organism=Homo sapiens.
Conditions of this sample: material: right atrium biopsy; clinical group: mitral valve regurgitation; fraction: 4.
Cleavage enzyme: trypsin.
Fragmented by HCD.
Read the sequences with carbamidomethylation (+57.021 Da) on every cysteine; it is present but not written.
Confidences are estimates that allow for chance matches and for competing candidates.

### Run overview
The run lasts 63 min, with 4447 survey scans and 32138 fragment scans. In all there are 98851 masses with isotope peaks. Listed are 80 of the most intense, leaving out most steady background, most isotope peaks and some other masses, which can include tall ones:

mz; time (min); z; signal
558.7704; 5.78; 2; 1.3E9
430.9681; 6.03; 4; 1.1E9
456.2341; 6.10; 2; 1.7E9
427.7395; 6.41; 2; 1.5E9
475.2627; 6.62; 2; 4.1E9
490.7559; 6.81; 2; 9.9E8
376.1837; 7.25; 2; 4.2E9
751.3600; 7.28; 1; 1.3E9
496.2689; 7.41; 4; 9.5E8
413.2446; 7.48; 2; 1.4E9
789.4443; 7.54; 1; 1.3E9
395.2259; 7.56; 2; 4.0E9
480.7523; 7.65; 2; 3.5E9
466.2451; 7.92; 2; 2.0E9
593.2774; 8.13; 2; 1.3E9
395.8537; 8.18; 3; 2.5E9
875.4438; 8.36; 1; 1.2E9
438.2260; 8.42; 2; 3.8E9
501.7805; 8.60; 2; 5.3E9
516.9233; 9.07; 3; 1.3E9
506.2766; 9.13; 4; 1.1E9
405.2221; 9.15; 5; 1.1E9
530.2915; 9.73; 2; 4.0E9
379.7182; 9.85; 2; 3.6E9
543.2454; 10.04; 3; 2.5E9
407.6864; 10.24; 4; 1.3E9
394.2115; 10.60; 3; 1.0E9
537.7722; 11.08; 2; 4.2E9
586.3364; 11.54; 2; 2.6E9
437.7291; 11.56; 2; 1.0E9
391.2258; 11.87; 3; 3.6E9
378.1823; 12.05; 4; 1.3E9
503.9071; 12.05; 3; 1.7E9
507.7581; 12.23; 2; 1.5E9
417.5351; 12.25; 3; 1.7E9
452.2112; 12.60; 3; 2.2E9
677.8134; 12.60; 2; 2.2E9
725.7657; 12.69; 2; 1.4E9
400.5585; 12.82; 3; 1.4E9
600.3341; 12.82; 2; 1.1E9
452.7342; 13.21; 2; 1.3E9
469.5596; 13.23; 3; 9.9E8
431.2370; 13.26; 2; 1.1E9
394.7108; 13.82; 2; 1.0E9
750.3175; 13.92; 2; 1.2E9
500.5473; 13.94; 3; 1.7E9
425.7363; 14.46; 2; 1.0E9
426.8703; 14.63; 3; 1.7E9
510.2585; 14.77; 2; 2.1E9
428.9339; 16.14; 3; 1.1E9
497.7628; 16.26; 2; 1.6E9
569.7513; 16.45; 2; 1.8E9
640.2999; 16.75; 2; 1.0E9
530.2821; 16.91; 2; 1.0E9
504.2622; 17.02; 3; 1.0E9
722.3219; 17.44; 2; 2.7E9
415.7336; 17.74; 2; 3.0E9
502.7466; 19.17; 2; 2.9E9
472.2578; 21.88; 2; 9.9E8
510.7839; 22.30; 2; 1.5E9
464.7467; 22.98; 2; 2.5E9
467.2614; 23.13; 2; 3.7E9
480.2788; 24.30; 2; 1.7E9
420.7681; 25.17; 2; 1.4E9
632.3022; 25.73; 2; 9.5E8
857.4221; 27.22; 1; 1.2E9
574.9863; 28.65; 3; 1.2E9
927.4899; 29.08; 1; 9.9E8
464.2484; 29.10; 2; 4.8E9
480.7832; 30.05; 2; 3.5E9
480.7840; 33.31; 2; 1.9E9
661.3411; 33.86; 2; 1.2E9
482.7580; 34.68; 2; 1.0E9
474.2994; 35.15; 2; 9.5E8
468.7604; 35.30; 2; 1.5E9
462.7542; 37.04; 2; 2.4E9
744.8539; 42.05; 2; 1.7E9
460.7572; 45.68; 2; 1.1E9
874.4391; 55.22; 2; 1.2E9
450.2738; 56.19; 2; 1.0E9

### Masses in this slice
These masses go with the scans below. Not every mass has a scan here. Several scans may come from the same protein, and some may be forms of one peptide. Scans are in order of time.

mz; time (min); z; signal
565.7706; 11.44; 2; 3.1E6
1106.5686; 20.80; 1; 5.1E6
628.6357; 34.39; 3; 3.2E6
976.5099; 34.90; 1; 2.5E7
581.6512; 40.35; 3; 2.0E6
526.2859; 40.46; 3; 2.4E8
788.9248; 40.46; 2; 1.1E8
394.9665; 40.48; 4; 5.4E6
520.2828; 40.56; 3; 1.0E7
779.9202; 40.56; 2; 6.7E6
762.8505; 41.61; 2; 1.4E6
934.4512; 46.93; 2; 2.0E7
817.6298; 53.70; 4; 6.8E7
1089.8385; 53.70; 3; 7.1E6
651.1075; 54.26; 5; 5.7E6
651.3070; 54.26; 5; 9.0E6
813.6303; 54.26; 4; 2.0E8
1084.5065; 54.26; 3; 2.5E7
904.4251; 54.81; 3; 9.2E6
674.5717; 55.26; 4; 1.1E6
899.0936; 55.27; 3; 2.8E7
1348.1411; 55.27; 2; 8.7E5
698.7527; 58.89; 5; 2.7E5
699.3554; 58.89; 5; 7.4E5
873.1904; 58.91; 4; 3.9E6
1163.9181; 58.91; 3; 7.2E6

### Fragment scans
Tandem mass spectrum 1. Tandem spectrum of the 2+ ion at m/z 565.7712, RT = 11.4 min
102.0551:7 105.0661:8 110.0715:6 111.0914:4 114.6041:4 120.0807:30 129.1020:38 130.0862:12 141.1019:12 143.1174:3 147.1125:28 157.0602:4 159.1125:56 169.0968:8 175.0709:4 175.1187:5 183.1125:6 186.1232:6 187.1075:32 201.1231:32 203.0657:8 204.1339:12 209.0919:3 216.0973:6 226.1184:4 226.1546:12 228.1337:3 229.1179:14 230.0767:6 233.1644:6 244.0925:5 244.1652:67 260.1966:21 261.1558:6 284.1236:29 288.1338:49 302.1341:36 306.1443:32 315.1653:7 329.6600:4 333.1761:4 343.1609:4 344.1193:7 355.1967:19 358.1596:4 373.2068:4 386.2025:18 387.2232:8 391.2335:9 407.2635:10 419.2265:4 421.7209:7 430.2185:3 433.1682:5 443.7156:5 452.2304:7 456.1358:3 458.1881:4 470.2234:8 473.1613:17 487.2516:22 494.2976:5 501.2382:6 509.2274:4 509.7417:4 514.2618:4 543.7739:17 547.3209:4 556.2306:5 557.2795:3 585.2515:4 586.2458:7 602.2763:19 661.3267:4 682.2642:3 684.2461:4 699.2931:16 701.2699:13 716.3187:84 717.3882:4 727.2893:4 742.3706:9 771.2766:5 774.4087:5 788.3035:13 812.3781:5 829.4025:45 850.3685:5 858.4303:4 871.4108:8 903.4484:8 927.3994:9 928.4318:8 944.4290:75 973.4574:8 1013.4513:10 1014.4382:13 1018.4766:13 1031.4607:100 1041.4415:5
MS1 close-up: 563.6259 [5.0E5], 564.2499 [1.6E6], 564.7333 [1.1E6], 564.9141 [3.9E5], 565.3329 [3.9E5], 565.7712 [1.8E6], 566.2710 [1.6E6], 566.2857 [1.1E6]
Sequence: VSDINDNEPK (0.99)
From: Cadherin-19 (CDH19, Q9H159)
Annotated peaks:
immonium E 102.0551
y1-H2O 129.1020
y1-NH3 130.0862
y1 147.1125
a2 159.1125
b2-H2O 169.0968
SD-CO internal 175.0709
b2 187.1075
DI-CO internal 201.1231
SD internal 203.0657
NE-CO internal 216.0973
y2-H2O 226.1546
IN internal 228.1337
DI internal 229.1179
ND internal 230.0767
NE internal 244.0925
y2 244.1652
b3-H2O 284.1236
b3 302.1341
DIN internal 343.1609
NDN internal 344.1193
y3-H2O 355.1967
y3 373.2068
DIND internal 458.1881
y4-NH3 470.2234
NDNE internal 473.1613
y4 487.2516
y5-NH3 585.2515
y5 602.2763
y6-NH3 699.2931
y6 716.3187
y7-NH3 812.3781
y7 829.4025
y8-NH3 927.3994
y8 944.4290
y9-H2O 1013.4513
y9-NH3 1014.4382
y9 1031.4607

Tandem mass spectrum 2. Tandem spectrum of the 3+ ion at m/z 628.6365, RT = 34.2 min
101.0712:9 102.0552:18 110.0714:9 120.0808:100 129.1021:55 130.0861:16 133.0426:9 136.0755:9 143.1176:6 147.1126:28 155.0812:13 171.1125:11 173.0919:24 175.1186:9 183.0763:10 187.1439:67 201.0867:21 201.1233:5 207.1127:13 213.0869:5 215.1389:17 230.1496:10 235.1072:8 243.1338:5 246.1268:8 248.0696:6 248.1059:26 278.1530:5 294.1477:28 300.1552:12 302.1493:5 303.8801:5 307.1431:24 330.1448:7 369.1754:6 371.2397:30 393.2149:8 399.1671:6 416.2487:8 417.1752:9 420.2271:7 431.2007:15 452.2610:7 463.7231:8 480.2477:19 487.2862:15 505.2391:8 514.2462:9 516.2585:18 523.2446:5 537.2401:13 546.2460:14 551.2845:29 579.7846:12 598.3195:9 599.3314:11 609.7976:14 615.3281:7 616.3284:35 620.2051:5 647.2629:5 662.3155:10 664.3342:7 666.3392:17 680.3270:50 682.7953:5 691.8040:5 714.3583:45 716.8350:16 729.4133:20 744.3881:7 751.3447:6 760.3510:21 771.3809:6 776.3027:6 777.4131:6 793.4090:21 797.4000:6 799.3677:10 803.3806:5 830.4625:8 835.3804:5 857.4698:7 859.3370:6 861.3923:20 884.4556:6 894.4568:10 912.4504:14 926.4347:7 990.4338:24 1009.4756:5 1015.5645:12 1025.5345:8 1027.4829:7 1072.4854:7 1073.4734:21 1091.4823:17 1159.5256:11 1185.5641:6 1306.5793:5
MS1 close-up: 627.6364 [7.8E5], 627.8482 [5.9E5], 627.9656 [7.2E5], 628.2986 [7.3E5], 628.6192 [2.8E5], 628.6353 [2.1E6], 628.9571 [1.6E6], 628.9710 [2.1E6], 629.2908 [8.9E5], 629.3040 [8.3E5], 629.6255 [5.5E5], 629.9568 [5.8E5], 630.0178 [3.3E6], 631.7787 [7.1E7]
Sequence: TIRPMDM[Oxidation]ETIEASVM[Oxidation]K (0.99)
From: Pyruvate dehydrogenase E1 component subunit beta, mitochondrial (PDHB, P11177)
Annotated peaks:
immonium E 102.0552
y1-H2O 129.1021
y1-NH3 130.0861
y1 147.1126
a2 187.1439
b2 215.1389
y2-CH4SO 230.1496
y2 294.1477
b3 371.2397
y3 393.2149
y4-CH4SO 416.2487
b7++ 431.2007
y4 480.2477
y5-CH4SO 487.2862
b9-H2O++ 537.2401
b9++ 546.2460
y5 551.2845
b5 599.3314
y6-CH4SO 616.3284
PMDM[Oxidation]E internal 620.2051
y6-H2O 662.3155
y6 680.3270
b6 714.3583
y7-CH4SO 729.4133
y7 793.4090
b7-CH4SO 797.4000
y14-CH4SO++ 803.3806
y8-CH4SO 830.4625
y14++ 835.3804
b7 861.3923
y8 894.4568
b8-CH4SO 926.4347
b8 990.4338
b9-CH4SO 1027.4829
b9-H2O 1073.4734
b9 1091.4823

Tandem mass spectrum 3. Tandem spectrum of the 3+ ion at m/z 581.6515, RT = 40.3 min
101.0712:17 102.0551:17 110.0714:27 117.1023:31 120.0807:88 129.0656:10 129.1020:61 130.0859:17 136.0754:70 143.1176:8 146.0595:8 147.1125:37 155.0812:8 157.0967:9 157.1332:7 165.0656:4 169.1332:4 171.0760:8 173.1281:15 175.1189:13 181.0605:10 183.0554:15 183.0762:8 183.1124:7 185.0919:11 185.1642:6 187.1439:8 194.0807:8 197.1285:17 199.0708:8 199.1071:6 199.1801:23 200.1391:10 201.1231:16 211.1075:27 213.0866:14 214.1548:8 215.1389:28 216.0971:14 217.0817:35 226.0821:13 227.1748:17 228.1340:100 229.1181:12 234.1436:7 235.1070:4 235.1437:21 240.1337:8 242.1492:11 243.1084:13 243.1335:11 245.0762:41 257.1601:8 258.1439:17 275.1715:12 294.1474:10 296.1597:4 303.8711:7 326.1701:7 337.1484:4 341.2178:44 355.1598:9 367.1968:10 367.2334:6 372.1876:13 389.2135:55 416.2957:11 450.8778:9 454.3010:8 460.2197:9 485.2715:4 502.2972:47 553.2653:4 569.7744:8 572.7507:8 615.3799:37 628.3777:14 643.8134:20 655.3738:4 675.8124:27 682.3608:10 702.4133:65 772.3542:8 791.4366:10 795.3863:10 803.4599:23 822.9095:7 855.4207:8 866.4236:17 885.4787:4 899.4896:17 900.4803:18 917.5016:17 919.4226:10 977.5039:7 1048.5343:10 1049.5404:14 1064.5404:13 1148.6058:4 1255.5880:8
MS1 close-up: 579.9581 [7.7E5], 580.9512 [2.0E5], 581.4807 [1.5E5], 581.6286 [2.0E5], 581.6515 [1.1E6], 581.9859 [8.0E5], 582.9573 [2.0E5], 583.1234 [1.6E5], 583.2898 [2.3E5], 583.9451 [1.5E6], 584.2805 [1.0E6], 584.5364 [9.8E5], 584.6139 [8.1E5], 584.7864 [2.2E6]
Sequence: no confident match

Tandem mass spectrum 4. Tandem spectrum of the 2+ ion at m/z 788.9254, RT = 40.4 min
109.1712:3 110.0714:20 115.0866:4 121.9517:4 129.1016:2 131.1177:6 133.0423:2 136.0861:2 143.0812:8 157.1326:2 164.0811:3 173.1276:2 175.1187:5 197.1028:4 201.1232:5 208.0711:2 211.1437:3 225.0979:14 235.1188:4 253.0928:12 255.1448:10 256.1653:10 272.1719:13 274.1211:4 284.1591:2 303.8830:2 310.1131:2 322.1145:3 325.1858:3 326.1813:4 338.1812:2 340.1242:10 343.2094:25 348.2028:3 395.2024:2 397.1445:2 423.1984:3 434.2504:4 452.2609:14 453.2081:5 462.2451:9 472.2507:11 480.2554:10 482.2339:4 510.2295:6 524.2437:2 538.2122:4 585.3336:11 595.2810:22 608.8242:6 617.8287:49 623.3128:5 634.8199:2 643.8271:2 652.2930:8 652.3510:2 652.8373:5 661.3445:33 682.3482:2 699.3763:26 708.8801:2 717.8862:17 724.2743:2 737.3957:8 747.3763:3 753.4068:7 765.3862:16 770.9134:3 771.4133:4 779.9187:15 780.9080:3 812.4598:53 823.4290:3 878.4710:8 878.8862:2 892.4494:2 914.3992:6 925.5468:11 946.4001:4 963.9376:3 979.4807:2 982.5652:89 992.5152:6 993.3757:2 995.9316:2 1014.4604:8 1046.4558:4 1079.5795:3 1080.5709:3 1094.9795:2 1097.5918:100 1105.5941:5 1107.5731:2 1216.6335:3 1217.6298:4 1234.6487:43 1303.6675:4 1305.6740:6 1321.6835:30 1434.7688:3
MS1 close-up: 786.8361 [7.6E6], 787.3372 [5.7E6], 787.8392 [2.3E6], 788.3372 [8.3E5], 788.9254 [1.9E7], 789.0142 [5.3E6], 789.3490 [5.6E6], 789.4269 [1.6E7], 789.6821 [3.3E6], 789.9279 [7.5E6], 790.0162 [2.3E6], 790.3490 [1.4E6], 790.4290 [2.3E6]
Sequence: AALSHDGILNLEAPR (0.99)
From: Heat shock protein beta-2 (HSPB2, Q16082)
Annotated peaks:
immonium H 110.0714
a2 115.0866
b2 143.0812
LS-CO internal 173.1276
y1 175.1187
SH-CO internal 197.1028
LS internal 201.1232
SH internal 225.0979
HD internal 253.0928
y2-NH3 255.1448
b3 256.1653
y2 272.1719
HDG internal 310.1131
SHD-H2O internal 322.1145
b4-H2O 325.1858
y3-NH3 326.1813
LSH internal 338.1812
SHD internal 340.1242
y3 343.2094
SHDG internal 397.1445
HDGI internal 423.1984
a5 452.2609
LSHD internal 453.2081
b5-H2O 462.2451
y4 472.2507
b5 480.2554
y5 585.3336
b6 595.2810
b12-H2O++ 608.8242
b12++ 617.8287
y12-NH3++ 652.8373
y12++ 661.3445
y6-NH3 682.3482
y6 699.3763
y13-H2O++ 708.8801
y13++ 717.8862
a8 737.3957
b8-H2O 747.3763
y14++ 753.4068
b8 765.3862
prec-H2O++ 779.9187
y7 812.4598
b9 878.4710
y8 925.5468
y9 982.5652
b10 992.5152
y10-H2O 1079.5795
y10-NH3 1080.5709
y10 1097.5918
b11 1105.5941
b12-H2O 1216.6335
b12-H2O M+1 1217.6298
b12 1234.6487
y12-H2O 1303.6675
b13 1305.6740
y12 1321.6835
y13 1434.7688

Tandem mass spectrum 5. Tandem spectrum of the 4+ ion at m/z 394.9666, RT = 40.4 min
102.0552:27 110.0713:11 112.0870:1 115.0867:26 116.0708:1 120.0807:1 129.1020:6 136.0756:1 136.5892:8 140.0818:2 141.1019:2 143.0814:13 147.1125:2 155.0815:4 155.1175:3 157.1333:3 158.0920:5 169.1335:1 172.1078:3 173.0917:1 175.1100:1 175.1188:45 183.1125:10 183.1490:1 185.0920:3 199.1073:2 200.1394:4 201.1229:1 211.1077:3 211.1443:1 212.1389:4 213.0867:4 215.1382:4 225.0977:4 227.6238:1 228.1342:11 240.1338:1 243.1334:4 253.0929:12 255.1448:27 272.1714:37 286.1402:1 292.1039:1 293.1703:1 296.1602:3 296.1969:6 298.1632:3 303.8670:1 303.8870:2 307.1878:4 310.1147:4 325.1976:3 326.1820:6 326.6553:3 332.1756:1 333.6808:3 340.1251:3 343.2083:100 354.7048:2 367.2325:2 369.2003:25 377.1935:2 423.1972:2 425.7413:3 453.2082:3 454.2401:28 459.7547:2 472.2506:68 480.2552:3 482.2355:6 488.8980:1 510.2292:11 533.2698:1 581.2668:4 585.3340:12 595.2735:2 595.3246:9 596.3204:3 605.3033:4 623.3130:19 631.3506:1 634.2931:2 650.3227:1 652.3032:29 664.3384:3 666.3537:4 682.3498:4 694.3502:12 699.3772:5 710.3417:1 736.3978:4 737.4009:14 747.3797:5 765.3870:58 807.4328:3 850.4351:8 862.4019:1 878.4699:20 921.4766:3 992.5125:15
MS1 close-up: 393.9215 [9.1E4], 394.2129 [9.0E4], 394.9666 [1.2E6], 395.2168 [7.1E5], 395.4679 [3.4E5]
The same neutral mass as scan 4, in a different charge state and at about the same time. Recurring here: that scan's b9, b10, y1, y2, y3, y4, y5 and y6.
Sequence: AALSHDGILNLEAPR (0.99)
From: Heat shock protein beta-2 (HSPB2, Q16082)
Annotated peaks:
immonium E 102.0552
immonium H 110.0713
immonium R-NH3 112.0870
a2 115.0867
y2++ 136.5892
b2 143.0814
y1-NH3 158.0920
y3++ 172.1078
y1 175.1188
LS-H2O internal 183.1125
LN-CO internal 200.1394
LS internal 201.1229
LE-CO internal 215.1382
SH internal 225.0977
y4-H2O++ 227.6238
LN internal 228.1342
LE internal 243.1334
HD internal 253.0929
y2-NH3 255.1448
y2 272.1714
DGI internal 286.1402
y5++ 293.1703
HDG internal 310.1147
y3-H2O 325.1976
y3-NH3 326.1820
b7++ 326.6553
SHD internal 340.1251
y3 343.2083
HDGI internal 423.1972
LSHD internal 453.2082
y4-H2O 454.2401
y4 472.2506
b5 480.2552
y5 585.3340
b7-H2O 634.2931
b7 652.3032
y6-NH3 682.3498
y6 699.3772
b8-H2O 747.3797
b8 765.3870
b9 878.4699
b10 992.5125

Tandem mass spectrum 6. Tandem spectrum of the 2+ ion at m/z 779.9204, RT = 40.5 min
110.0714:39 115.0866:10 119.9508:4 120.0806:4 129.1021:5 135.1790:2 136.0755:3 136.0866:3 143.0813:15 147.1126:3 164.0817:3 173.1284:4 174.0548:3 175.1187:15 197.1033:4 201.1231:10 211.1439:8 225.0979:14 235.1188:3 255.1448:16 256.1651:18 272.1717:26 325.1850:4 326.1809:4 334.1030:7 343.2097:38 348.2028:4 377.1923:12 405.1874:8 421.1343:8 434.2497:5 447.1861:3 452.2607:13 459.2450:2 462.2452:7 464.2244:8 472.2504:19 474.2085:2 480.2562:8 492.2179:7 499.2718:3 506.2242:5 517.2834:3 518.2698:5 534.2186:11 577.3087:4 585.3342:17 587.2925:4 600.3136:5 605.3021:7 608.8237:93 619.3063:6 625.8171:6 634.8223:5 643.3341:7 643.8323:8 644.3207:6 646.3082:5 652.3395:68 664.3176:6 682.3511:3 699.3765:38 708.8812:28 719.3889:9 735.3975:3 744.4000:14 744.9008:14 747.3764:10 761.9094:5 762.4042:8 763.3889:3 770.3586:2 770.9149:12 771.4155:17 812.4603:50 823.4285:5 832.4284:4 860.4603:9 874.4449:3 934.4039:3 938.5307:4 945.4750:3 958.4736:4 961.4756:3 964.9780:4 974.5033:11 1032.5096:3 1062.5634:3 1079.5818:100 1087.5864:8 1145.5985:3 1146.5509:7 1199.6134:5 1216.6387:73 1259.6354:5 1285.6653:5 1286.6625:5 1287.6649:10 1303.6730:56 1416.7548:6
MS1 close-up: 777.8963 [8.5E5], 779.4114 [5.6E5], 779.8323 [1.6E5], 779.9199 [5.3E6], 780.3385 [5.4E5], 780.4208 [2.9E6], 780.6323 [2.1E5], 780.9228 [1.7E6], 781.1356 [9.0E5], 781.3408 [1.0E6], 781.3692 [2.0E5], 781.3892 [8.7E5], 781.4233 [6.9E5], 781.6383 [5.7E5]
Relative to scan 4, this peptide measures about 18.01 Da lighter. The peaks in common include that scan's b5, y1, y2, y3, y4, y5, y6 and y7. Shifted by that mass: scan 4's b8 to 747.3764, b9 to 860.4603, b10 to 974.5033, b11 to 1087.5864, b12 to 1216.6387.
Sequence: AALSHD[Dehydrated]GILNLEAPR (0.85) / anything else (0.15)
From: Heat shock protein beta-2 (HSPB2, Q16082)
Annotated peaks:
immonium H 110.0714
a2 115.0866
b2 143.0813
LS-CO internal 173.1284
y1 175.1187
SH-CO internal 197.1033
LS internal 201.1231
SH internal 225.0979
y2-NH3 255.1448
b3 256.1651
y2 272.1717
b4-H2O 325.1850
y3-NH3 326.1809
y3 343.2097
HD[Dehydrated]GI internal 405.1874
a5 452.2607
b5-H2O 462.2452
y4 472.2504
b5 480.2562
y5 585.3342
b12++ 608.8237
y12-H2O++ 643.3341
y12-NH3++ 643.8323
y12++ 652.3395
y6-NH3 682.3511
y6 699.3765
y13++ 708.8812
y14-H2O++ 735.3975
y14++ 744.4000
y14++ M+1 744.9008
b8 747.3764
prec-H2O++ 770.9149
prec-H2O++ M+1 771.4155
y7 812.4603
b9 860.4603
b10 974.5033
y10-NH3 1062.5634
y10 1079.5818
b11 1087.5864
b12-NH3 1199.6134
b12 1216.6387
y12-H2O 1285.6653
y12-H2O M+1 1286.6625
b13 1287.6649
y12 1303.6730
y13 1416.7548

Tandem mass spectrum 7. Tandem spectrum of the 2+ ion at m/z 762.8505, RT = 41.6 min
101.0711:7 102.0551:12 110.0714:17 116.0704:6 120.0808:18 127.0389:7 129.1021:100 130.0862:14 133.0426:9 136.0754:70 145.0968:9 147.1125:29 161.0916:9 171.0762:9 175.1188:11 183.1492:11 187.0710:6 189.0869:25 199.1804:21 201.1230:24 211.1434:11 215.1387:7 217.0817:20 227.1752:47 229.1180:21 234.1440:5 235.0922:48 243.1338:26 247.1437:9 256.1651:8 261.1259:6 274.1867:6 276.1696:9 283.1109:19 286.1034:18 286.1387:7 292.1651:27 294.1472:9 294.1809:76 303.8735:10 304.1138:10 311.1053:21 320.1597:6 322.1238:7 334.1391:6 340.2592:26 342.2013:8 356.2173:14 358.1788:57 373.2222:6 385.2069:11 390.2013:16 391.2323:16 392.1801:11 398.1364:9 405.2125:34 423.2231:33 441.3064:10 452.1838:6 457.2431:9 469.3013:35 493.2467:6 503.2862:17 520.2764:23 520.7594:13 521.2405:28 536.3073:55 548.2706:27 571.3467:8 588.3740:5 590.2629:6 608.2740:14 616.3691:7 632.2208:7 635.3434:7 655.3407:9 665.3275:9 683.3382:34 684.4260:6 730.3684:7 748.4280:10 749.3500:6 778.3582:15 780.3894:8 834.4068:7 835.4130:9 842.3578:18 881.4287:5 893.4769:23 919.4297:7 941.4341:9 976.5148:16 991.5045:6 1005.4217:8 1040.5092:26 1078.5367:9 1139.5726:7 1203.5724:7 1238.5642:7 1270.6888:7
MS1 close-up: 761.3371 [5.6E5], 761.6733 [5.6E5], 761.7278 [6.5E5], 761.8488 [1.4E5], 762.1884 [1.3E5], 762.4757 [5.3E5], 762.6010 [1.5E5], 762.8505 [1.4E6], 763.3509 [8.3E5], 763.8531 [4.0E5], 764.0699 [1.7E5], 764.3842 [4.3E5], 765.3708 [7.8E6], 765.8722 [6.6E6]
Sequence: YKVEYPIM[Oxidation]YSTD (0.99)
From: Glutathione S-transferase 3, mitochondrial (MGST3, O14880)
Annotated peaks:
immonium E 102.0551
immonium Y 136.0754
y2-H2O 217.0817
y2 235.0922
b2 292.1651
y3-H2O 304.1138
y3 322.1238
PIM[Oxidation] internal 358.1788
b3-H2O 373.2222
b3 391.2323
VEY internal 392.1801
M[Oxidation]YS internal 398.1364
b4 520.2764
b8++ 520.7594
YPIM[Oxidation] internal 521.2405
PIM[Oxidation]YS internal 608.2740
y5 632.2208
a5 655.3407
b5-H2O 665.3275
b5 683.3382
y7-CH4SO 778.3582
b6 780.3894
y7 842.3578
b7 893.4769
b8-CH4SO 976.5148
y8 1005.4217
b8 1040.5092
b9-CH4SO 1139.5726
b9 1203.5724

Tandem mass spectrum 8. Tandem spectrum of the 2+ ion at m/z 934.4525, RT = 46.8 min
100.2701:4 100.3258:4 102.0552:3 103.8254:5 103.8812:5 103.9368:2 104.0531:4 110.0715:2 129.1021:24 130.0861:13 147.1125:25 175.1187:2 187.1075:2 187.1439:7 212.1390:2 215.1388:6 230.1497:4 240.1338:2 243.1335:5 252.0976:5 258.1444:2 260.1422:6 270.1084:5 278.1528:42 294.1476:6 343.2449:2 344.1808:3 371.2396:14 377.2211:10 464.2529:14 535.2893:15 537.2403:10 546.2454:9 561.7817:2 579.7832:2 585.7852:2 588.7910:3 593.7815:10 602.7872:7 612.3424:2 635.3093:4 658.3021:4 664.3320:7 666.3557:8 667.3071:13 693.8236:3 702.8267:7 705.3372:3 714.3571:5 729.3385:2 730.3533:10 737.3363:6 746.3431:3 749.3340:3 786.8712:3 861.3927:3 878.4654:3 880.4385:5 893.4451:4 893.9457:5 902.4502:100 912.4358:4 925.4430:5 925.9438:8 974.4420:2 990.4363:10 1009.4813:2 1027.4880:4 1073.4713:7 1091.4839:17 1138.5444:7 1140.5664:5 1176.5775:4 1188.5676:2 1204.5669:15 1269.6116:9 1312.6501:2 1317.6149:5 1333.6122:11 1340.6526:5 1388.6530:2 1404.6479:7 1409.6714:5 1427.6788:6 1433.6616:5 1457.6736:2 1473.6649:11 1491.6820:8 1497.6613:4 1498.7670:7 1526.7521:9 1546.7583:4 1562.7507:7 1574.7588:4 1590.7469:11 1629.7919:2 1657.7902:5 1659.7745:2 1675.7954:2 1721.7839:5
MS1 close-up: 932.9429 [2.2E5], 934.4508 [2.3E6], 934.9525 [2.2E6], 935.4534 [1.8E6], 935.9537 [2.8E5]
Compared with scan 2, the neutral mass is about 16.00 Da lighter. Recurring here: that scan's b2, b3, b7, b8, b9, b9++ and y1. Moved by the same mass: scan 2's y2 to 278.1528, y3 to 377.2211, y4 to 464.2529, y5 to 535.2893, y6 to 664.3320.
Sequence: TIRPM[Oxidation]DMETIEASVMK (0.95)
From: Pyruvate dehydrogenase E1 component subunit beta, mitochondrial (PDHB, P11177)
Annotated peaks:
immonium E 102.0552
immonium M 104.0531
y1-H2O 129.1021
y1-NH3 130.0861
y1 147.1125
SV internal 187.1075
a2 187.1439
b2 215.1388
ASV-H2O internal 240.1338
IE internal 243.1335
ASV internal 258.1444
y2-H2O 260.1422
y2 278.1528
a3 343.2449
ETI internal 344.1808
b3 371.2396
y3 377.2211
y4 464.2529
y5 535.2893
b9-H2O++ 537.2403
b9++ 546.2454
b10-H2O++ 593.7815
b10++ 602.7872
b11-H2O++ 658.3021
y6 664.3320
b6-CH4SO 666.3557
b11++ 667.3071
b12-H2O++ 693.8236
b12++ 702.8267
b6 730.3533
b13-H2O++ 737.3363
b13++ 746.3431
y13++ 749.3340
b14-H2O++ 786.8712
b7 861.3927
y8 878.4654
prec-CH4SO++ 902.4502
prec-H2O++ 925.4430
prec-NH3++ 925.9438
b8 990.4363
b9-CH4SO 1027.4880
b9-H2O 1073.4713
b9 1091.4839
y10 1138.5444
b10-CH4SO 1140.5664
a10 1176.5775
b10 1204.5669
b11-CH4SO 1269.6116
b11 1333.6122
b12-CH4SO 1340.6526
b12 1404.6479
b13-CH4SO 1427.6788
y13-CH4SO 1433.6616
b13-H2O 1473.6649
b13 1491.6820
y13 1497.6613
b14-CH4SO 1526.7521
a14 1562.7507
b14 1590.7469
b15-CH4SO 1657.7902
b15 1721.7839

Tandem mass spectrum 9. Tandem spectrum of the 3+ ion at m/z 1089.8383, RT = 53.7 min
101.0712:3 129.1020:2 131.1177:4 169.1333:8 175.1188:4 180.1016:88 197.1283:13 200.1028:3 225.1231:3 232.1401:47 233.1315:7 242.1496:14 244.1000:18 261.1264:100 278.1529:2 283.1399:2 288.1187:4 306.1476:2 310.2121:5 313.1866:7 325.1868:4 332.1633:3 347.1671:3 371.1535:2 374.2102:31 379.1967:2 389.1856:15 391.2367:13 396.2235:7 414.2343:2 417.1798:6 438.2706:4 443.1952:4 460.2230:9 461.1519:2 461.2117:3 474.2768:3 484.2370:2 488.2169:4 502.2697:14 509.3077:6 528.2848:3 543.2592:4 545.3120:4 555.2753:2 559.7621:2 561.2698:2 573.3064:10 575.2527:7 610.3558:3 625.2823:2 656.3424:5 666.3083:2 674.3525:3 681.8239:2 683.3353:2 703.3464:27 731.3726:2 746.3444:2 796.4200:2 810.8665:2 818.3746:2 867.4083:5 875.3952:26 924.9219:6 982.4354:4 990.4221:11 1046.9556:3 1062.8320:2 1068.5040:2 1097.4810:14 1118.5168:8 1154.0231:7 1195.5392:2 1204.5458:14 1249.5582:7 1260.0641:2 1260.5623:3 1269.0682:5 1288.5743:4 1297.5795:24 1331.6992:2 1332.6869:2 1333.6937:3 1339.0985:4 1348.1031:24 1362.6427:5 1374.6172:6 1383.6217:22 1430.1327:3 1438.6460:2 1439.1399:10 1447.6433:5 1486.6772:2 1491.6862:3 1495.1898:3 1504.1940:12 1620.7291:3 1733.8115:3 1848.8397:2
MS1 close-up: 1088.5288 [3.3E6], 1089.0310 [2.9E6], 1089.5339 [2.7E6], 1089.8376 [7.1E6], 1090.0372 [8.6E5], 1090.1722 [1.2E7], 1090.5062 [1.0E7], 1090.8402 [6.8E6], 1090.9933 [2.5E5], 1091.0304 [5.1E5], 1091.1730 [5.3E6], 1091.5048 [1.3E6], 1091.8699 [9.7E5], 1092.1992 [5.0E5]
Sequence: IM[Oxidation]LQATGETITEDDIEELMKDGDKNNDGR (0.99)
From: Troponin C, slow skeletal and cardiac muscles (TNNC1, P63316)
Annotated peaks:
immonium Q 101.0712
y1 175.1188
b2-CH4SO 197.1283
QA internal 200.1028
y2 232.1401
a2 233.1315
LQ internal 242.1496
b2 261.1264
TGE internal 288.1187
b3-CH4SO 310.2121
LQA internal 313.1866
y3 347.1671
b3 374.2102
M[Oxidation]LQ internal 389.1856
LQAT internal 414.2343
b4-CH4SO 438.2706
y4-H2O 443.1952
M[Oxidation]LQA internal 460.2230
TEDD internal 461.1519
y4 461.2117
a4 474.2768
b4 502.2697
b5-CH4SO 509.3077
a5 545.3120
y10++ 559.7621
b5 573.3064
y5 575.2527
b6-CH4SO 610.3558
y11++ 625.2823
b6-H2O 656.3424
b6 674.3525
y12++ 681.8239
y6 703.3464
b7 731.3726
y13++ 746.3444
b8-CH4SO 796.4200
y14++ 810.8665
y7 818.3746
y15++ 867.4083
y8 875.3952
y16++ 924.9219
y17++ 982.4354
y9 990.4221
y18++ 1046.9556
prec-CH4SO+++ 1068.5040
y19++ 1097.4810
y10 1118.5168
y20++ 1154.0231
y21-H2O++ 1195.5392
y21++ 1204.5458
y11 1249.5582
y22-H2O++ 1260.0641
y22-NH3++ 1260.5623
y22++ 1269.0682
y23-H2O++ 1288.5743
y23++ 1297.5795
y24-H2O++ 1339.0985
y24++ 1348.1031
y12 1362.6427
y25-H2O++ 1374.6172
y25++ 1383.6217
y26-H2O++ 1438.6460
y26-NH3++ 1439.1399
y26++ 1447.6433
y13 1491.6862
y27-H2O++ 1495.1898
y27++ 1504.1940
y14 1620.7291
y15 1733.8115
y16 1848.8397

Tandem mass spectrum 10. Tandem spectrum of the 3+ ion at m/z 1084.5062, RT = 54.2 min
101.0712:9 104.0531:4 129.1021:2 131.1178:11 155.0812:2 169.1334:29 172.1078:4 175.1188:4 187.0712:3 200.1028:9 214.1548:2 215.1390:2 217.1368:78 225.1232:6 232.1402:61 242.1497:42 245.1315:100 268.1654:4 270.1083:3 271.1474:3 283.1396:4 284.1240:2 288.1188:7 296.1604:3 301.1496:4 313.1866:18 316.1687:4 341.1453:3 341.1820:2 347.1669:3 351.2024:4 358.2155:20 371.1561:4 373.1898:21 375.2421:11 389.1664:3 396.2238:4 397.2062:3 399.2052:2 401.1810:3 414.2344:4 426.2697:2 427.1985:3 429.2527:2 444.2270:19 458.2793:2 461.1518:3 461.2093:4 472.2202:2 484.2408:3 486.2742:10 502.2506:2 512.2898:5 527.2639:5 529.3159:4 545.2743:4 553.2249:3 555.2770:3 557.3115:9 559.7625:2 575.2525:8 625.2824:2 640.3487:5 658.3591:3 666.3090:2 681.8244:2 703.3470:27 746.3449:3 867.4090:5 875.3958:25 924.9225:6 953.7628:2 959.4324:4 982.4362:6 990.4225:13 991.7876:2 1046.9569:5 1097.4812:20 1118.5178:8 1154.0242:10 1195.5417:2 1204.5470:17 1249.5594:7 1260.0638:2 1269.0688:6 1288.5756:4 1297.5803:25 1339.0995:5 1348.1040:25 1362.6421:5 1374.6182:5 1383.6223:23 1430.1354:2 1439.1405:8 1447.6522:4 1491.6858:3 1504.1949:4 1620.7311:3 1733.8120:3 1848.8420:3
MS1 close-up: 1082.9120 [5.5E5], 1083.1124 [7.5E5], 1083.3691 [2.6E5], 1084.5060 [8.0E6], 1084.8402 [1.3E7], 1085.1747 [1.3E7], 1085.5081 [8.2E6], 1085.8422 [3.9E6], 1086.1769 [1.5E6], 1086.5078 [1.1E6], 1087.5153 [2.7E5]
Relative to scan 9, this peptide measures about 16.00 Da lighter. Recurring here: that scan's y20++, y21++, y22++, y23++, y24++, y25++, y26++ and y27++. Moved by the same mass: scan 9's b2 to 245.1315, b3 to 358.2155, b4 to 486.2742, b5 to 557.3115, b6 to 658.3591.
Sequence: IMLQATGETITEDDIEELMKDGDKNNDGR (0.99)
From: Troponin C, slow skeletal and cardiac muscles (TNNC1, P63316)
Annotated peaks:
immonium Q 101.0712
immonium M 104.0531
QA-CO internal 172.1078
y1 175.1188
GE internal 187.0712
QA internal 200.1028
LQ-CO internal 214.1548
TI internal 215.1390
a2 217.1368
y2 232.1402
LQ internal 242.1497
b2 245.1315
TGE-H2O internal 270.1083
QAT-H2O internal 283.1396
TGE internal 288.1188
QAT internal 301.1496
LQA internal 313.1866
y3 347.1669
b3 358.2155
MLQ internal 373.1898
TGET internal 389.1664
y7-NH3++ 401.1810
LQAT internal 414.2344
MLQA internal 444.2270
a4 458.2793
TEDD internal 461.1518
y4 461.2093
b4 486.2742
a5 529.3159
b5 557.3115
y10++ 559.7625
y5 575.2525
y11++ 625.2824
b6-H2O 640.3487
b6 658.3591
y12++ 681.8244
y6 703.3470
y13++ 746.3449
y15++ 867.4090
y8 875.3958
y16++ 924.9225
y17++ 982.4362
y9 990.4225
y18++ 1046.9569
y19++ 1097.4812
y10 1118.5178
y20++ 1154.0242
y21-H2O++ 1195.5417
y21++ 1204.5470
y11 1249.5594
y22-H2O++ 1260.0638
y22++ 1269.0688
y23-H2O++ 1288.5756
y23++ 1297.5803
y24-H2O++ 1339.0995
y24++ 1348.1040
y12 1362.6421
y25-H2O++ 1374.6182
y25++ 1383.6223
y26-NH3++ 1439.1405
y26++ 1447.6522
y13 1491.6858
y27++ 1504.1949
y14 1620.7311
y15 1733.8120
y16 1848.8420

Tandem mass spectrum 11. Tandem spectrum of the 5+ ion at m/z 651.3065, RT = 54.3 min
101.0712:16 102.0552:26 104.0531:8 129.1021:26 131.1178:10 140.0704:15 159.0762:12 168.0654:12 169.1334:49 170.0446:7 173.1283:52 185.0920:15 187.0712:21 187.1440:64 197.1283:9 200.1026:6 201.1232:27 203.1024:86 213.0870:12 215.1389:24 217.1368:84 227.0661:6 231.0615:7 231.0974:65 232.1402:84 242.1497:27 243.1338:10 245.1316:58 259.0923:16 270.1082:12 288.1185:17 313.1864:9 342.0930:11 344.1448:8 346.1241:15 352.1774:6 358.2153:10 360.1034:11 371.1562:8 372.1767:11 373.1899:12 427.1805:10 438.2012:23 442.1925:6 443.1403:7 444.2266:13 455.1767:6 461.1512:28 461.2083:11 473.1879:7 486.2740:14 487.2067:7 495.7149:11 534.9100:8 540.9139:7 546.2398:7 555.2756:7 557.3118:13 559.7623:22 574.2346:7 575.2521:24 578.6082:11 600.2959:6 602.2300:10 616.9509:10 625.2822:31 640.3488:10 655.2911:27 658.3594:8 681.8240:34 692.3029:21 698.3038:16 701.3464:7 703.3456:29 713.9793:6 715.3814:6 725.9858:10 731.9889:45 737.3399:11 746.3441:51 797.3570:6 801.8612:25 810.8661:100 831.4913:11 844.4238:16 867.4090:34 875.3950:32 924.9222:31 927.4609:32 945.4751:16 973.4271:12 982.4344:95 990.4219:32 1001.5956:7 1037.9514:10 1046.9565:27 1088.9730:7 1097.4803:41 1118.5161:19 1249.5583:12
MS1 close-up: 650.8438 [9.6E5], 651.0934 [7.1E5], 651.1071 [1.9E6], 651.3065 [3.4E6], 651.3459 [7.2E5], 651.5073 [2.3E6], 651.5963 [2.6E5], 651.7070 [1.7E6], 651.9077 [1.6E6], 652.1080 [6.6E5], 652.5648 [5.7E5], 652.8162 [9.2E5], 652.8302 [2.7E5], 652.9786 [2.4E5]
Sequence: IMLQATGETITEDDIEELMKDGDKNNDGR as its M+1 isotope (0.99)
From: Troponin C, slow skeletal and cardiac muscles (TNNC1, P63316)
Annotated peaks:
immonium Q 101.0712
immonium E 102.0552
immonium M 104.0531
TG internal 159.0762
GE internal 187.0712
TI-CO internal 187.1440
TI-H2O internal 197.1283
QA internal 200.1026
ET-CO internal 203.1024
ET-H2O internal 213.0870
TI internal 215.1389
a2 217.1368
DD internal 231.0615
ET internal 231.0974
y2 232.1402
LQ internal 242.1497
IE internal 243.1338
b2 245.1316
EE internal 259.0923
TGE-H2O internal 270.1082
TGE internal 288.1185
LQA internal 313.1864
EDD-H2O internal 342.0930
DDI internal 344.1448
TED internal 346.1241
y6++ 352.1774
b3 358.2153
EDD internal 360.1034
IEE internal 372.1767
MLQ internal 373.1899
y8++ 438.2012
MLQA internal 444.2266
TEDD internal 461.1512
y4 461.2083
EDDI internal 473.1879
b4 486.2740
y9-NH3++ 487.2067
y9++ 495.7149
y14+++ 540.9139
b5 557.3118
y10++ 559.7623
y5 575.2521
y15+++ 578.6082
y16+++ 616.9509
y11++ 625.2822
b6-H2O 640.3488
y17+++ 655.2911
b6 658.3594
y12++ 681.8240
y18+++ 698.3038
y6 703.3456
b7 715.3814
y19+++ 731.9889
y13-H2O++ 737.3399
y13++ 746.3441
y14-H2O++ 801.8612
y14++ 810.8661
b8 844.4238
y15++ 867.4090
y8 875.3950
y16++ 924.9222
b9-H2O 927.4609
b9 945.4751
y17-H2O++ 973.4271
y17++ 982.4344
y9 990.4219
y18-H2O++ 1037.9514
y18++ 1046.9565
y19-NH3++ 1088.9730
y19++ 1097.4803
y10 1118.5161
y11 1249.5583

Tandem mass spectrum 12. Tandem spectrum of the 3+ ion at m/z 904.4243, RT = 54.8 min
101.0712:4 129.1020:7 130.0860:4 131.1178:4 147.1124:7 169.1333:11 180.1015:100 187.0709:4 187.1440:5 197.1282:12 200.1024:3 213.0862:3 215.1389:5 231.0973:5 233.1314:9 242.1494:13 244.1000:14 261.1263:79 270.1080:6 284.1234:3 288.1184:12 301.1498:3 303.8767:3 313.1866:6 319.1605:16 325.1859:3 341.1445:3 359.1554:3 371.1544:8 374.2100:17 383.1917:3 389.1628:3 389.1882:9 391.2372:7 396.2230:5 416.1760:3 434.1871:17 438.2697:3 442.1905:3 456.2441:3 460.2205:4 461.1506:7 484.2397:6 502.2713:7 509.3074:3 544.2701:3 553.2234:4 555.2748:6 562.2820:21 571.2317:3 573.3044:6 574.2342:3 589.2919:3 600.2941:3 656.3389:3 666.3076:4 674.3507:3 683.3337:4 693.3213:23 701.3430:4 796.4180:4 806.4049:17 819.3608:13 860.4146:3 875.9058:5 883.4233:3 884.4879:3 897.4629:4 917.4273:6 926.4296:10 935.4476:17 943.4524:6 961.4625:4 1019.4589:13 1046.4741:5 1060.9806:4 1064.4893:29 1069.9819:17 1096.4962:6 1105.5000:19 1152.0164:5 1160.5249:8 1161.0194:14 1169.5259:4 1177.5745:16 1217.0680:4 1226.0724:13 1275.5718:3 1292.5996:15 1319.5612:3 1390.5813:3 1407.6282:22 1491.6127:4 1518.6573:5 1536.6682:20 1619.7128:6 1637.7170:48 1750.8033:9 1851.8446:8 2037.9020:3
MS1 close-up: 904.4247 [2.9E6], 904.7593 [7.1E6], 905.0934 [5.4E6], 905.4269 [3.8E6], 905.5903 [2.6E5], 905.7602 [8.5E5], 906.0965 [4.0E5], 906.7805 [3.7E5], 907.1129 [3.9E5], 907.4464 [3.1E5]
Compared with scan 9, this peptide measures about 556.24 Da lighter. Shared peaks include scan 9's b2, b3, b4, b5 and b6. Moved by the same mass: that scan's y8 to 319.1605 (y3 here), y9 to 434.1871 (y4 here), y10 to 562.2820 (y5 here), y11 to 693.3213 (y6 here), y12 to 806.4049 (y7 here).
Sequence: IM[Oxidation]LQATGETITEDDIEELMKDGDK (0.99)
From: Troponin C, slow skeletal and cardiac muscles (TNNC1, P63316)
Annotated peaks:
immonium Q 101.0712
y1-H2O 129.1020
y1-NH3 130.0860
y1 147.1124
GE internal 187.0709
TI-CO internal 187.1440
b2-CH4SO 197.1282
QA internal 200.1024
ET-H2O internal 213.0862
TI internal 215.1389
ET internal 231.0973
a2 233.1314
LQ internal 242.1494
b2 261.1263
TGE-H2O internal 270.1080
TGE internal 288.1184
y3-H2O 301.1498
LQA internal 313.1866
y3 319.1605
ATGE internal 359.1554
b3 374.2100
TGET internal 389.1628
y4-H2O 416.1760
y4 434.1871
b4-CH4SO 438.2697
M[Oxidation]LQA internal 460.2205
TEDD internal 461.1506
b4 502.2713
b5-CH4SO 509.3074
y5-H2O 544.2701
y5 562.2820
b5 573.3044
y10++ 589.2919
b6-H2O 656.3389
b6 674.3507
y6 693.3213
b8-CH4SO 796.4180
y7 806.4049
y14++ 819.3608
b8 860.4146
y15++ 875.9058
b9-CH4SO 897.4629
y16++ 926.4296
y8 935.4476
b9-H2O 943.4524
b9 961.4625
y18++ 1019.4589
y9-H2O 1046.4741
y19-H2O++ 1060.9806
y9 1064.4893
y19++ 1069.9819
y20-H2O++ 1096.4962
y20++ 1105.5000
y21-H2O++ 1160.5249
y21-NH3++ 1161.0194
y21++ 1169.5259
y10 1177.5745
y22++ 1226.0724
y11-NH3 1275.5718
y11 1292.5996
y12 1407.6282
y13-H2O 1518.6573
y13 1536.6682
y14-H2O 1619.7128
y14 1637.7170
y15 1750.8033
y16 1851.8446
y18 2037.9020

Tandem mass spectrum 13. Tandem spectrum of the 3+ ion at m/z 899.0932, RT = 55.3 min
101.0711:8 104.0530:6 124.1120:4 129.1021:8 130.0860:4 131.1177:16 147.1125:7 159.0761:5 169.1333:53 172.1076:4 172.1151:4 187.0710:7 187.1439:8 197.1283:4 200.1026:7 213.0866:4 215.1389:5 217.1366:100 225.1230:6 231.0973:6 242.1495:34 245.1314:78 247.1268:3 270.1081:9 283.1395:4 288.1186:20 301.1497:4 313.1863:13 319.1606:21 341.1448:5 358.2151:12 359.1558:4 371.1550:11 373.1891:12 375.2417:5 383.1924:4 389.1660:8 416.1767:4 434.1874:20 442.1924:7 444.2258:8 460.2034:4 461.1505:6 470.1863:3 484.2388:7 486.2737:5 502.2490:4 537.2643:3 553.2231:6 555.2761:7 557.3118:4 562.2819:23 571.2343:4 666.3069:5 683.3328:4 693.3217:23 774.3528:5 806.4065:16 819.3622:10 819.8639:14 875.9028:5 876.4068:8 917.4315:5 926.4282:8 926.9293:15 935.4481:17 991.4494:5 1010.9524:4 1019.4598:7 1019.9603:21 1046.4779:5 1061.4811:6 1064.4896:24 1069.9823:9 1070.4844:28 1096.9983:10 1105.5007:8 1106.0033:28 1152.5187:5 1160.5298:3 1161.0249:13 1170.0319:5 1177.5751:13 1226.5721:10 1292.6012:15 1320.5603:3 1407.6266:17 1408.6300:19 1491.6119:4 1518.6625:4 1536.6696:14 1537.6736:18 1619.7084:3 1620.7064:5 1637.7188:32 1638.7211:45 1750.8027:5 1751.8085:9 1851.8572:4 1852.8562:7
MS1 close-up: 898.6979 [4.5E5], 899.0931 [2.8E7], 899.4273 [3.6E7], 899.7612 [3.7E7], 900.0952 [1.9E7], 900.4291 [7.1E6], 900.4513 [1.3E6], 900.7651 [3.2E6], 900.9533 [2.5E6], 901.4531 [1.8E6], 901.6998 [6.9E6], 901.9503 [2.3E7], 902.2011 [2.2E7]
Against scan 12, the neutral mass is about 15.99 Da lighter. Recurring here: that scan's y14++, y15, y15++, y16, y16++, y18++, y19++ and y20++. Shifted by that mass: that scan's b2 to 245.1314, b3 to 358.2151, b4 to 486.2737, b5 to 557.3118.
Sequence: IMLQATGETITEDDIEELMKDGDK (0.99)
From: Troponin C, slow skeletal and cardiac muscles (TNNC1, P63316)
Annotated peaks:
immonium Q 101.0711
immonium M 104.0530
y1-H2O 129.1021
y1-NH3 130.0860
y1 147.1125
TG internal 159.0761
QA-CO internal 172.1076
GE internal 187.0710
TI-CO internal 187.1439
TI-H2O internal 197.1283
QA internal 200.1026
ET-H2O internal 213.0866
TI internal 215.1389
a2 217.1366
ET internal 231.0973
LQ internal 242.1495
b2 245.1314
TGE-H2O internal 270.1081
TGE internal 288.1186
y3-H2O 301.1497
LQA internal 313.1863
y3 319.1606
b3 358.2151
ATGE internal 359.1558
MLQ internal 373.1891
TGET internal 389.1660
y4-H2O 416.1767
y4 434.1874
MLQA internal 444.2258
TEDD internal 461.1505
b4 486.2737
b5 557.3118
y5 562.2819
y6 693.3217
y7 806.4065
y14++ 819.3622
y14++ M+1 819.8639
y15++ 875.9028
y15++ M+1 876.4068
y8-H2O 917.4315
y16++ 926.4282
y16++ M+1 926.9293
y8 935.4481
y18-NH3++ 1010.9524
y18++ 1019.4598
y9-H2O 1046.4779
y9 1064.4896
y19++ 1069.9823
y20-NH3++ 1096.9983
y20++ 1105.5007
y21-NH3++ 1161.0249
y10 1177.5751
y11 1292.6012
y12 1407.6266
y12 M+1 1408.6300
y13-H2O 1518.6625
y13 1536.6696
y13 M+1 1537.6736
y14-H2O 1619.7084
y14-H2O M+1 1620.7064
y14 1637.7188
y14 M+1 1638.7211
y15 1750.8027
y15 M+1 1751.8085
y16 1851.8572
y16 M+1 1852.8562

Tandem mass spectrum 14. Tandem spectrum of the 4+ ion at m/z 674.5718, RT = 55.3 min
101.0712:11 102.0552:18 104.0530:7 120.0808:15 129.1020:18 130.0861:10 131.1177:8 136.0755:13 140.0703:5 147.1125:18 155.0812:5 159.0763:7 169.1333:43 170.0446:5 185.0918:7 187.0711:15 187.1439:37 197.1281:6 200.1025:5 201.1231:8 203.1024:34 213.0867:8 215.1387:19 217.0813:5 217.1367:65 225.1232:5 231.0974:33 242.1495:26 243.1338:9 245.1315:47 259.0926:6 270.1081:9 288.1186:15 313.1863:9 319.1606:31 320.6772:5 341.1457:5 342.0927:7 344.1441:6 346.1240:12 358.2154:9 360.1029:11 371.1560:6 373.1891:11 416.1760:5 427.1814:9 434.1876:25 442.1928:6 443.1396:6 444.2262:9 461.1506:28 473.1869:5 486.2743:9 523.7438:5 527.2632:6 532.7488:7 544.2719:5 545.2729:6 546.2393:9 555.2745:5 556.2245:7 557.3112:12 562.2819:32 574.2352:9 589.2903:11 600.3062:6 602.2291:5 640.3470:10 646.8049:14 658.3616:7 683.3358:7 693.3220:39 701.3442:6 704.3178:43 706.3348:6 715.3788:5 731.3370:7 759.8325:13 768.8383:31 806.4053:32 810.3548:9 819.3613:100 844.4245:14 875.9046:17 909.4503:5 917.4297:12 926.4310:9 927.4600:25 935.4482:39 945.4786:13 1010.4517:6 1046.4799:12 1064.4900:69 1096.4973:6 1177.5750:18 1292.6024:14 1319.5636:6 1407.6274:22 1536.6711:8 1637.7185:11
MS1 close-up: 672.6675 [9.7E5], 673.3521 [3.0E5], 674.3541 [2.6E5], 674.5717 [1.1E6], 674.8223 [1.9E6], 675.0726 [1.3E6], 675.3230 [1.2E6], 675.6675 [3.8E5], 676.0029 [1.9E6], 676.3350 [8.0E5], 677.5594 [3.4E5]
Same neutral mass as scan 13, at another charge and at about the same time. The peaks in common include that scan's y10, y11, y12, y13, y14, y14++, y15++ and y16++.
Sequence: IMLQATGETITEDDIEELMKDGDK (0.99)
From: Troponin C, slow skeletal and cardiac muscles (TNNC1, P63316)
Annotated peaks:
immonium Q 101.0712
immonium E 102.0552
immonium M 104.0530
y1-H2O 129.1020
y1-NH3 130.0861
y1 147.1125
TG internal 159.0763
GE internal 187.0711
TI-CO internal 187.1439
TI-H2O internal 197.1281
QA internal 200.1025
ET-CO internal 203.1024
ET-H2O internal 213.0867
TI internal 215.1387
a2 217.1367
IE-H2O internal 225.1232
ET internal 231.0974
LQ internal 242.1495
IE internal 243.1338
b2 245.1315
EE internal 259.0926
TGE-H2O internal 270.1081
TGE internal 288.1186
LQA internal 313.1863
y3 319.1606
EDD-H2O internal 342.0927
DDI internal 344.1441
TED internal 346.1240
b3 358.2154
EDD internal 360.1029
MLQ internal 373.1891
y4-H2O 416.1760
y4 434.1876
MLQA internal 444.2262
TEDD internal 461.1506
EDDI internal 473.1869
b4 486.2743
y9-H2O++ 523.7438
y9++ 532.7488
y5-H2O 544.2719
b5 557.3112
y5 562.2819
y10++ 589.2903
b6-H2O 640.3470
y11++ 646.8049
b6 658.3616
y6 693.3220
y12++ 704.3178
b7 715.3788
y13-H2O++ 759.8325
y13++ 768.8383
y7 806.4053
y14-H2O++ 810.3548
y14++ 819.3613
b8 844.4245
y15++ 875.9046
y8-H2O 917.4297
y16++ 926.4310
b9-H2O 927.4600
y8 935.4482
y18-H2O++ 1010.4517
y9-H2O 1046.4799
y9 1064.4900
y20-H2O++ 1096.4973
y10 1177.5750
y11 1292.6024
y12 1407.6274
y13 1536.6711
y14 1637.7185

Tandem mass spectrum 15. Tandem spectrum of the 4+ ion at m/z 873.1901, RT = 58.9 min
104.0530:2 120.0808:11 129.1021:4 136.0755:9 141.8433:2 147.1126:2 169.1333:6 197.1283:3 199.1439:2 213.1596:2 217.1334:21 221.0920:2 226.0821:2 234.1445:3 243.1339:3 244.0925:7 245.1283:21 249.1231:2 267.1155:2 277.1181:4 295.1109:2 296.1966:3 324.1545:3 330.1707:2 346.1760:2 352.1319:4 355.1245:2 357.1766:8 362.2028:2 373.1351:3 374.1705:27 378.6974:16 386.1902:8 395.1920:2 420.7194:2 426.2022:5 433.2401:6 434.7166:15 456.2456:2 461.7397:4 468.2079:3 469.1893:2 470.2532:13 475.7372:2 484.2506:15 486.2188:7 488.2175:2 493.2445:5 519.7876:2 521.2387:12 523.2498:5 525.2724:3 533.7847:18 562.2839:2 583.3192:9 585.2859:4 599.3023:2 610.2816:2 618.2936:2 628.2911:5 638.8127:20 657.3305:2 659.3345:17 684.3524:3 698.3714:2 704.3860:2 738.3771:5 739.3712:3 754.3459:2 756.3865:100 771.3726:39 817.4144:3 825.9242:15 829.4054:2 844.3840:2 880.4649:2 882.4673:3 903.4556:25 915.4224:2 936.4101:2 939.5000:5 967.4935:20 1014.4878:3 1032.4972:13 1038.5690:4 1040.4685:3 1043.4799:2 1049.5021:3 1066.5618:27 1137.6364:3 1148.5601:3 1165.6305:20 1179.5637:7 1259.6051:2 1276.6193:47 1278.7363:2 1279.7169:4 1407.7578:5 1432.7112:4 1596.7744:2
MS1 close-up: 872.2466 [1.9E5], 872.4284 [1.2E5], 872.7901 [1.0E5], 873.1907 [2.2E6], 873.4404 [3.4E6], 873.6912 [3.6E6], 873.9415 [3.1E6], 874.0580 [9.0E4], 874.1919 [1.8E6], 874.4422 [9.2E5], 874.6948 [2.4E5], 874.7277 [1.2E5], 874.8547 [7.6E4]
Sequence: SAIRDNNPVVVLENELMYGVPFEFPPEAQSK (0.99)
From: Pyruvate dehydrogenase E1 component subunit beta, mitochondrial (PDHB, P11177)
Annotated peaks:
immonium M 104.0530
immonium F 120.0808
y1-H2O 129.1021
immonium Y 136.0755
y1 147.1126
PV-CO internal 169.1333
PV internal 197.1283
VV internal 199.1439
VL internal 213.1596
PF-CO internal 217.1334
YG internal 221.0920
EN-H2O internal 226.0821
y2 234.1445
LE internal 243.1339
EN internal 244.0925
PF internal 245.1283
FE-CO internal 249.1231
MY-CO internal 267.1155
FE internal 277.1181
MY internal 295.1109
PVV internal 296.1966
PPE internal 324.1545
y6++ 330.1707
MYG internal 352.1319
ENE-H2O internal 355.1245
LEN internal 357.1766
y3 362.2028
ENE internal 373.1351
PFE internal 374.1705
y7++ 378.6974
b7++ 386.1902
PPEA internal 395.1920
b8-NH3++ 426.2022
y4 433.2401
b8++ 434.7166
VLEN internal 456.2456
b9-NH3++ 475.7372
b9++ 484.2506
LENE internal 486.2188
NELM internal 488.2175
PFEF internal 521.2387
PPEAQ internal 523.2498
b5-H2O 525.2724
b10++ 533.7847
y5 562.2839
b11++ 583.3192
PPEAQS internal 610.2816
PFEFP internal 618.2936
y11++ 638.8127
b6 657.3305
y6 659.3345
b13++ 704.3860
y7-H2O 738.3771
b7-NH3 754.3459
y7 756.3865
b7 771.3726
b15-NH3++ 817.4144
b15++ 825.9242
b16++ 882.4673
y8 903.4556
a9 939.5000
b9 967.4935
y9-H2O 1014.4878
y9 1032.4972
a10 1038.5690
b10 1066.5618
a11 1137.6364
b11 1165.6305
y10 1179.5637
y11 1276.6193
b13 1407.7578
y13 1432.7112

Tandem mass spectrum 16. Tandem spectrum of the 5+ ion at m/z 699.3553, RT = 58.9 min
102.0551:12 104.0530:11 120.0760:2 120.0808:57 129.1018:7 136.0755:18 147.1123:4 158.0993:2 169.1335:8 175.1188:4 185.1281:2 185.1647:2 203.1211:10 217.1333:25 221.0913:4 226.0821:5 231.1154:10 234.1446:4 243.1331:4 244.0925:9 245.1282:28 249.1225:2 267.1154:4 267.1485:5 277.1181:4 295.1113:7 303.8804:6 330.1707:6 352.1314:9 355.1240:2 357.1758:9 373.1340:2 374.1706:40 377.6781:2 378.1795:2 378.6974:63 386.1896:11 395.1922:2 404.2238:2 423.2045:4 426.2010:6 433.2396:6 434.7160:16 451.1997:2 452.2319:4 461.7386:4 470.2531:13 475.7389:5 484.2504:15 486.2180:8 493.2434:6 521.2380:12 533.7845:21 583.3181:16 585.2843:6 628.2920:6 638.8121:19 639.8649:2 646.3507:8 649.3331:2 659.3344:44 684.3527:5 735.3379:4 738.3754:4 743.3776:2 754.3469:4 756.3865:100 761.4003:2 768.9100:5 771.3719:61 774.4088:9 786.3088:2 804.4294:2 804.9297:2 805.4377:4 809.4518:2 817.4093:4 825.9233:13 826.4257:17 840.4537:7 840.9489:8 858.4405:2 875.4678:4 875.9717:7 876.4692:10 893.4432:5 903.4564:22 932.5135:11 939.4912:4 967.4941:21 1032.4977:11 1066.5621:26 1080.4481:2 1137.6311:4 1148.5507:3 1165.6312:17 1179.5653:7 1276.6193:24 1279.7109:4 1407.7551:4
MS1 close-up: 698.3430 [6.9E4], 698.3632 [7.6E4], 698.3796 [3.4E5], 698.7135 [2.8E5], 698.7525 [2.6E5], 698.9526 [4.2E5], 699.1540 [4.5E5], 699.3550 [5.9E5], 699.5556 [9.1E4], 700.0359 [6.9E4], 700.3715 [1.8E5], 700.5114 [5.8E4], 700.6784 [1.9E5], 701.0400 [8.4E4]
Sequence: SAIRDNNPVVVLENELMYGVPFEFPPEAQSK as its M+3 isotope (0.99)
From: Pyruvate dehydrogenase E1 component subunit beta, mitochondrial (PDHB, P11177)
Annotated peaks:
immonium E 102.0551
immonium M 104.0530
immonium F 120.0808
y1-H2O 129.1018
immonium Y 136.0755
y1 147.1123
AI internal 185.1281
PF-CO internal 217.1333
YG internal 221.0913
EN-H2O internal 226.0821
y2 234.1446
LE internal 243.1331
EN internal 244.0925
PF internal 245.1282
FE-CO internal 249.1225
MY-CO internal 267.1154
FE internal 277.1181
MY internal 295.1113
y6++ 330.1707
MYG internal 352.1314
ENE-H2O internal 355.1240
LEN internal 357.1758
ENE internal 373.1340
ELM internal 374.1706
b7-NH3++ 377.6781
b7-NH3++ M+1 378.1795
y7++ 378.6974
b7++ 386.1896
PPEA internal 395.1922
b8-NH3++ 426.2010
y4 433.2396
b8++ 434.7160
MYGV internal 451.1997
y8++ 452.2319
b9-NH3++ 475.7389
b9++ 484.2504
LENE internal 486.2180
PFEF internal 521.2380
b10++ 533.7845
b11++ 583.3181
y11++ 638.8121
b12++ 639.8649
y6 659.3344
y7-H2O 738.3754
a7 743.3776
b7-NH3 754.3469
y7 756.3865
b14++ 761.4003
b7 771.3719
b15-NH3++ 817.4093
b15++ 825.9233
b15++ M+1 826.4257
y8 903.4564
b9 967.4941
y9 1032.4977
b10 1066.5621
a11 1137.6311
b11 1165.6312
y10 1179.5653
y11 1276.6193
b13 1407.7551

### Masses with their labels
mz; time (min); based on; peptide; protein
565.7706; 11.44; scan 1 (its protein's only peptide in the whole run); VSDINDNEPK; CDH19 (rests on one peptide)
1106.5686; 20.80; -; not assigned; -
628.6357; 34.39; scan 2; TIRPMDM[Oxidation]ETIEASVM[Oxidation]K; PDHB
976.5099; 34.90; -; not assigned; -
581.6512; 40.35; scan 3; not assigned; -
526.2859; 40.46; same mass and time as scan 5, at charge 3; AALSHDGILNLEAPR; HSPB2
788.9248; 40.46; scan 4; AALSHDGILNLEAPR; HSPB2
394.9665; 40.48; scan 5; AALSHDGILNLEAPR; HSPB2
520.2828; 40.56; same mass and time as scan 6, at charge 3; AALSHD[Dehydrated]GILNLEAPR; HSPB2
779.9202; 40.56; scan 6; AALSHD[Dehydrated]GILNLEAPR; HSPB2
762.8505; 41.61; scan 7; YKVEYPIM[Oxidation]YSTD; MGST3
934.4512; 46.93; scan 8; TIRPM[Oxidation]DMETIEASVMK; PDHB
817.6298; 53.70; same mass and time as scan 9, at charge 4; IM[Oxidation]LQATGETITEDDIEELMKDGDKNNDGR; TNNC1
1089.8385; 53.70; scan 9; IM[Oxidation]LQATGETITEDDIEELMKDGDKNNDGR; TNNC1
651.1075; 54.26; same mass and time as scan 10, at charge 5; IMLQATGETITEDDIEELMKDGDKNNDGR; TNNC1
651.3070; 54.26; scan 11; IMLQATGETITEDDIEELMKDGDKNNDGR as its M+1 isotope; TNNC1
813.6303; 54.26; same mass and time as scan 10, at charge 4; IMLQATGETITEDDIEELMKDGDKNNDGR; TNNC1
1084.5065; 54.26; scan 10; IMLQATGETITEDDIEELMKDGDKNNDGR; TNNC1
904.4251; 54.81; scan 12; IM[Oxidation]LQATGETITEDDIEELMKDGDK; TNNC1
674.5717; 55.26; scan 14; IMLQATGETITEDDIEELMKDGDK; TNNC1
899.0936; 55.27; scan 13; IMLQATGETITEDDIEELMKDGDK; TNNC1
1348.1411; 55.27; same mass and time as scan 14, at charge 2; IMLQATGETITEDDIEELMKDGDK; TNNC1
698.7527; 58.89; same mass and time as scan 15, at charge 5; SAIRDNNPVVVLENELMYGVPFEFPPEAQSK; PDHB
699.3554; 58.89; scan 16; SAIRDNNPVVVLENELMYGVPFEFPPEAQSK as its M+3 isotope; PDHB
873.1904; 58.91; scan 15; SAIRDNNPVVVLENELMYGVPFEFPPEAQSK; PDHB
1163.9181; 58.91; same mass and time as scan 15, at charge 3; SAIRDNNPVVVLENELMYGVPFEFPPEAQSK; PDHB

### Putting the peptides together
- Scans 2, 8, 15 and 16: 2 peptides of Pyruvate dehydrogenase E1 component subunit beta, mitochondrial (PDHB, P11177). These scans cover residues 189-219 and 270-285 of its 359 residues.
- Scans 9, 10, 11, 12, 13 and 14: 2 peptides of Troponin C, slow skeletal and cardiac muscles (TNNC1, P63316). These scans cover residues 119-147 of its 161 residues.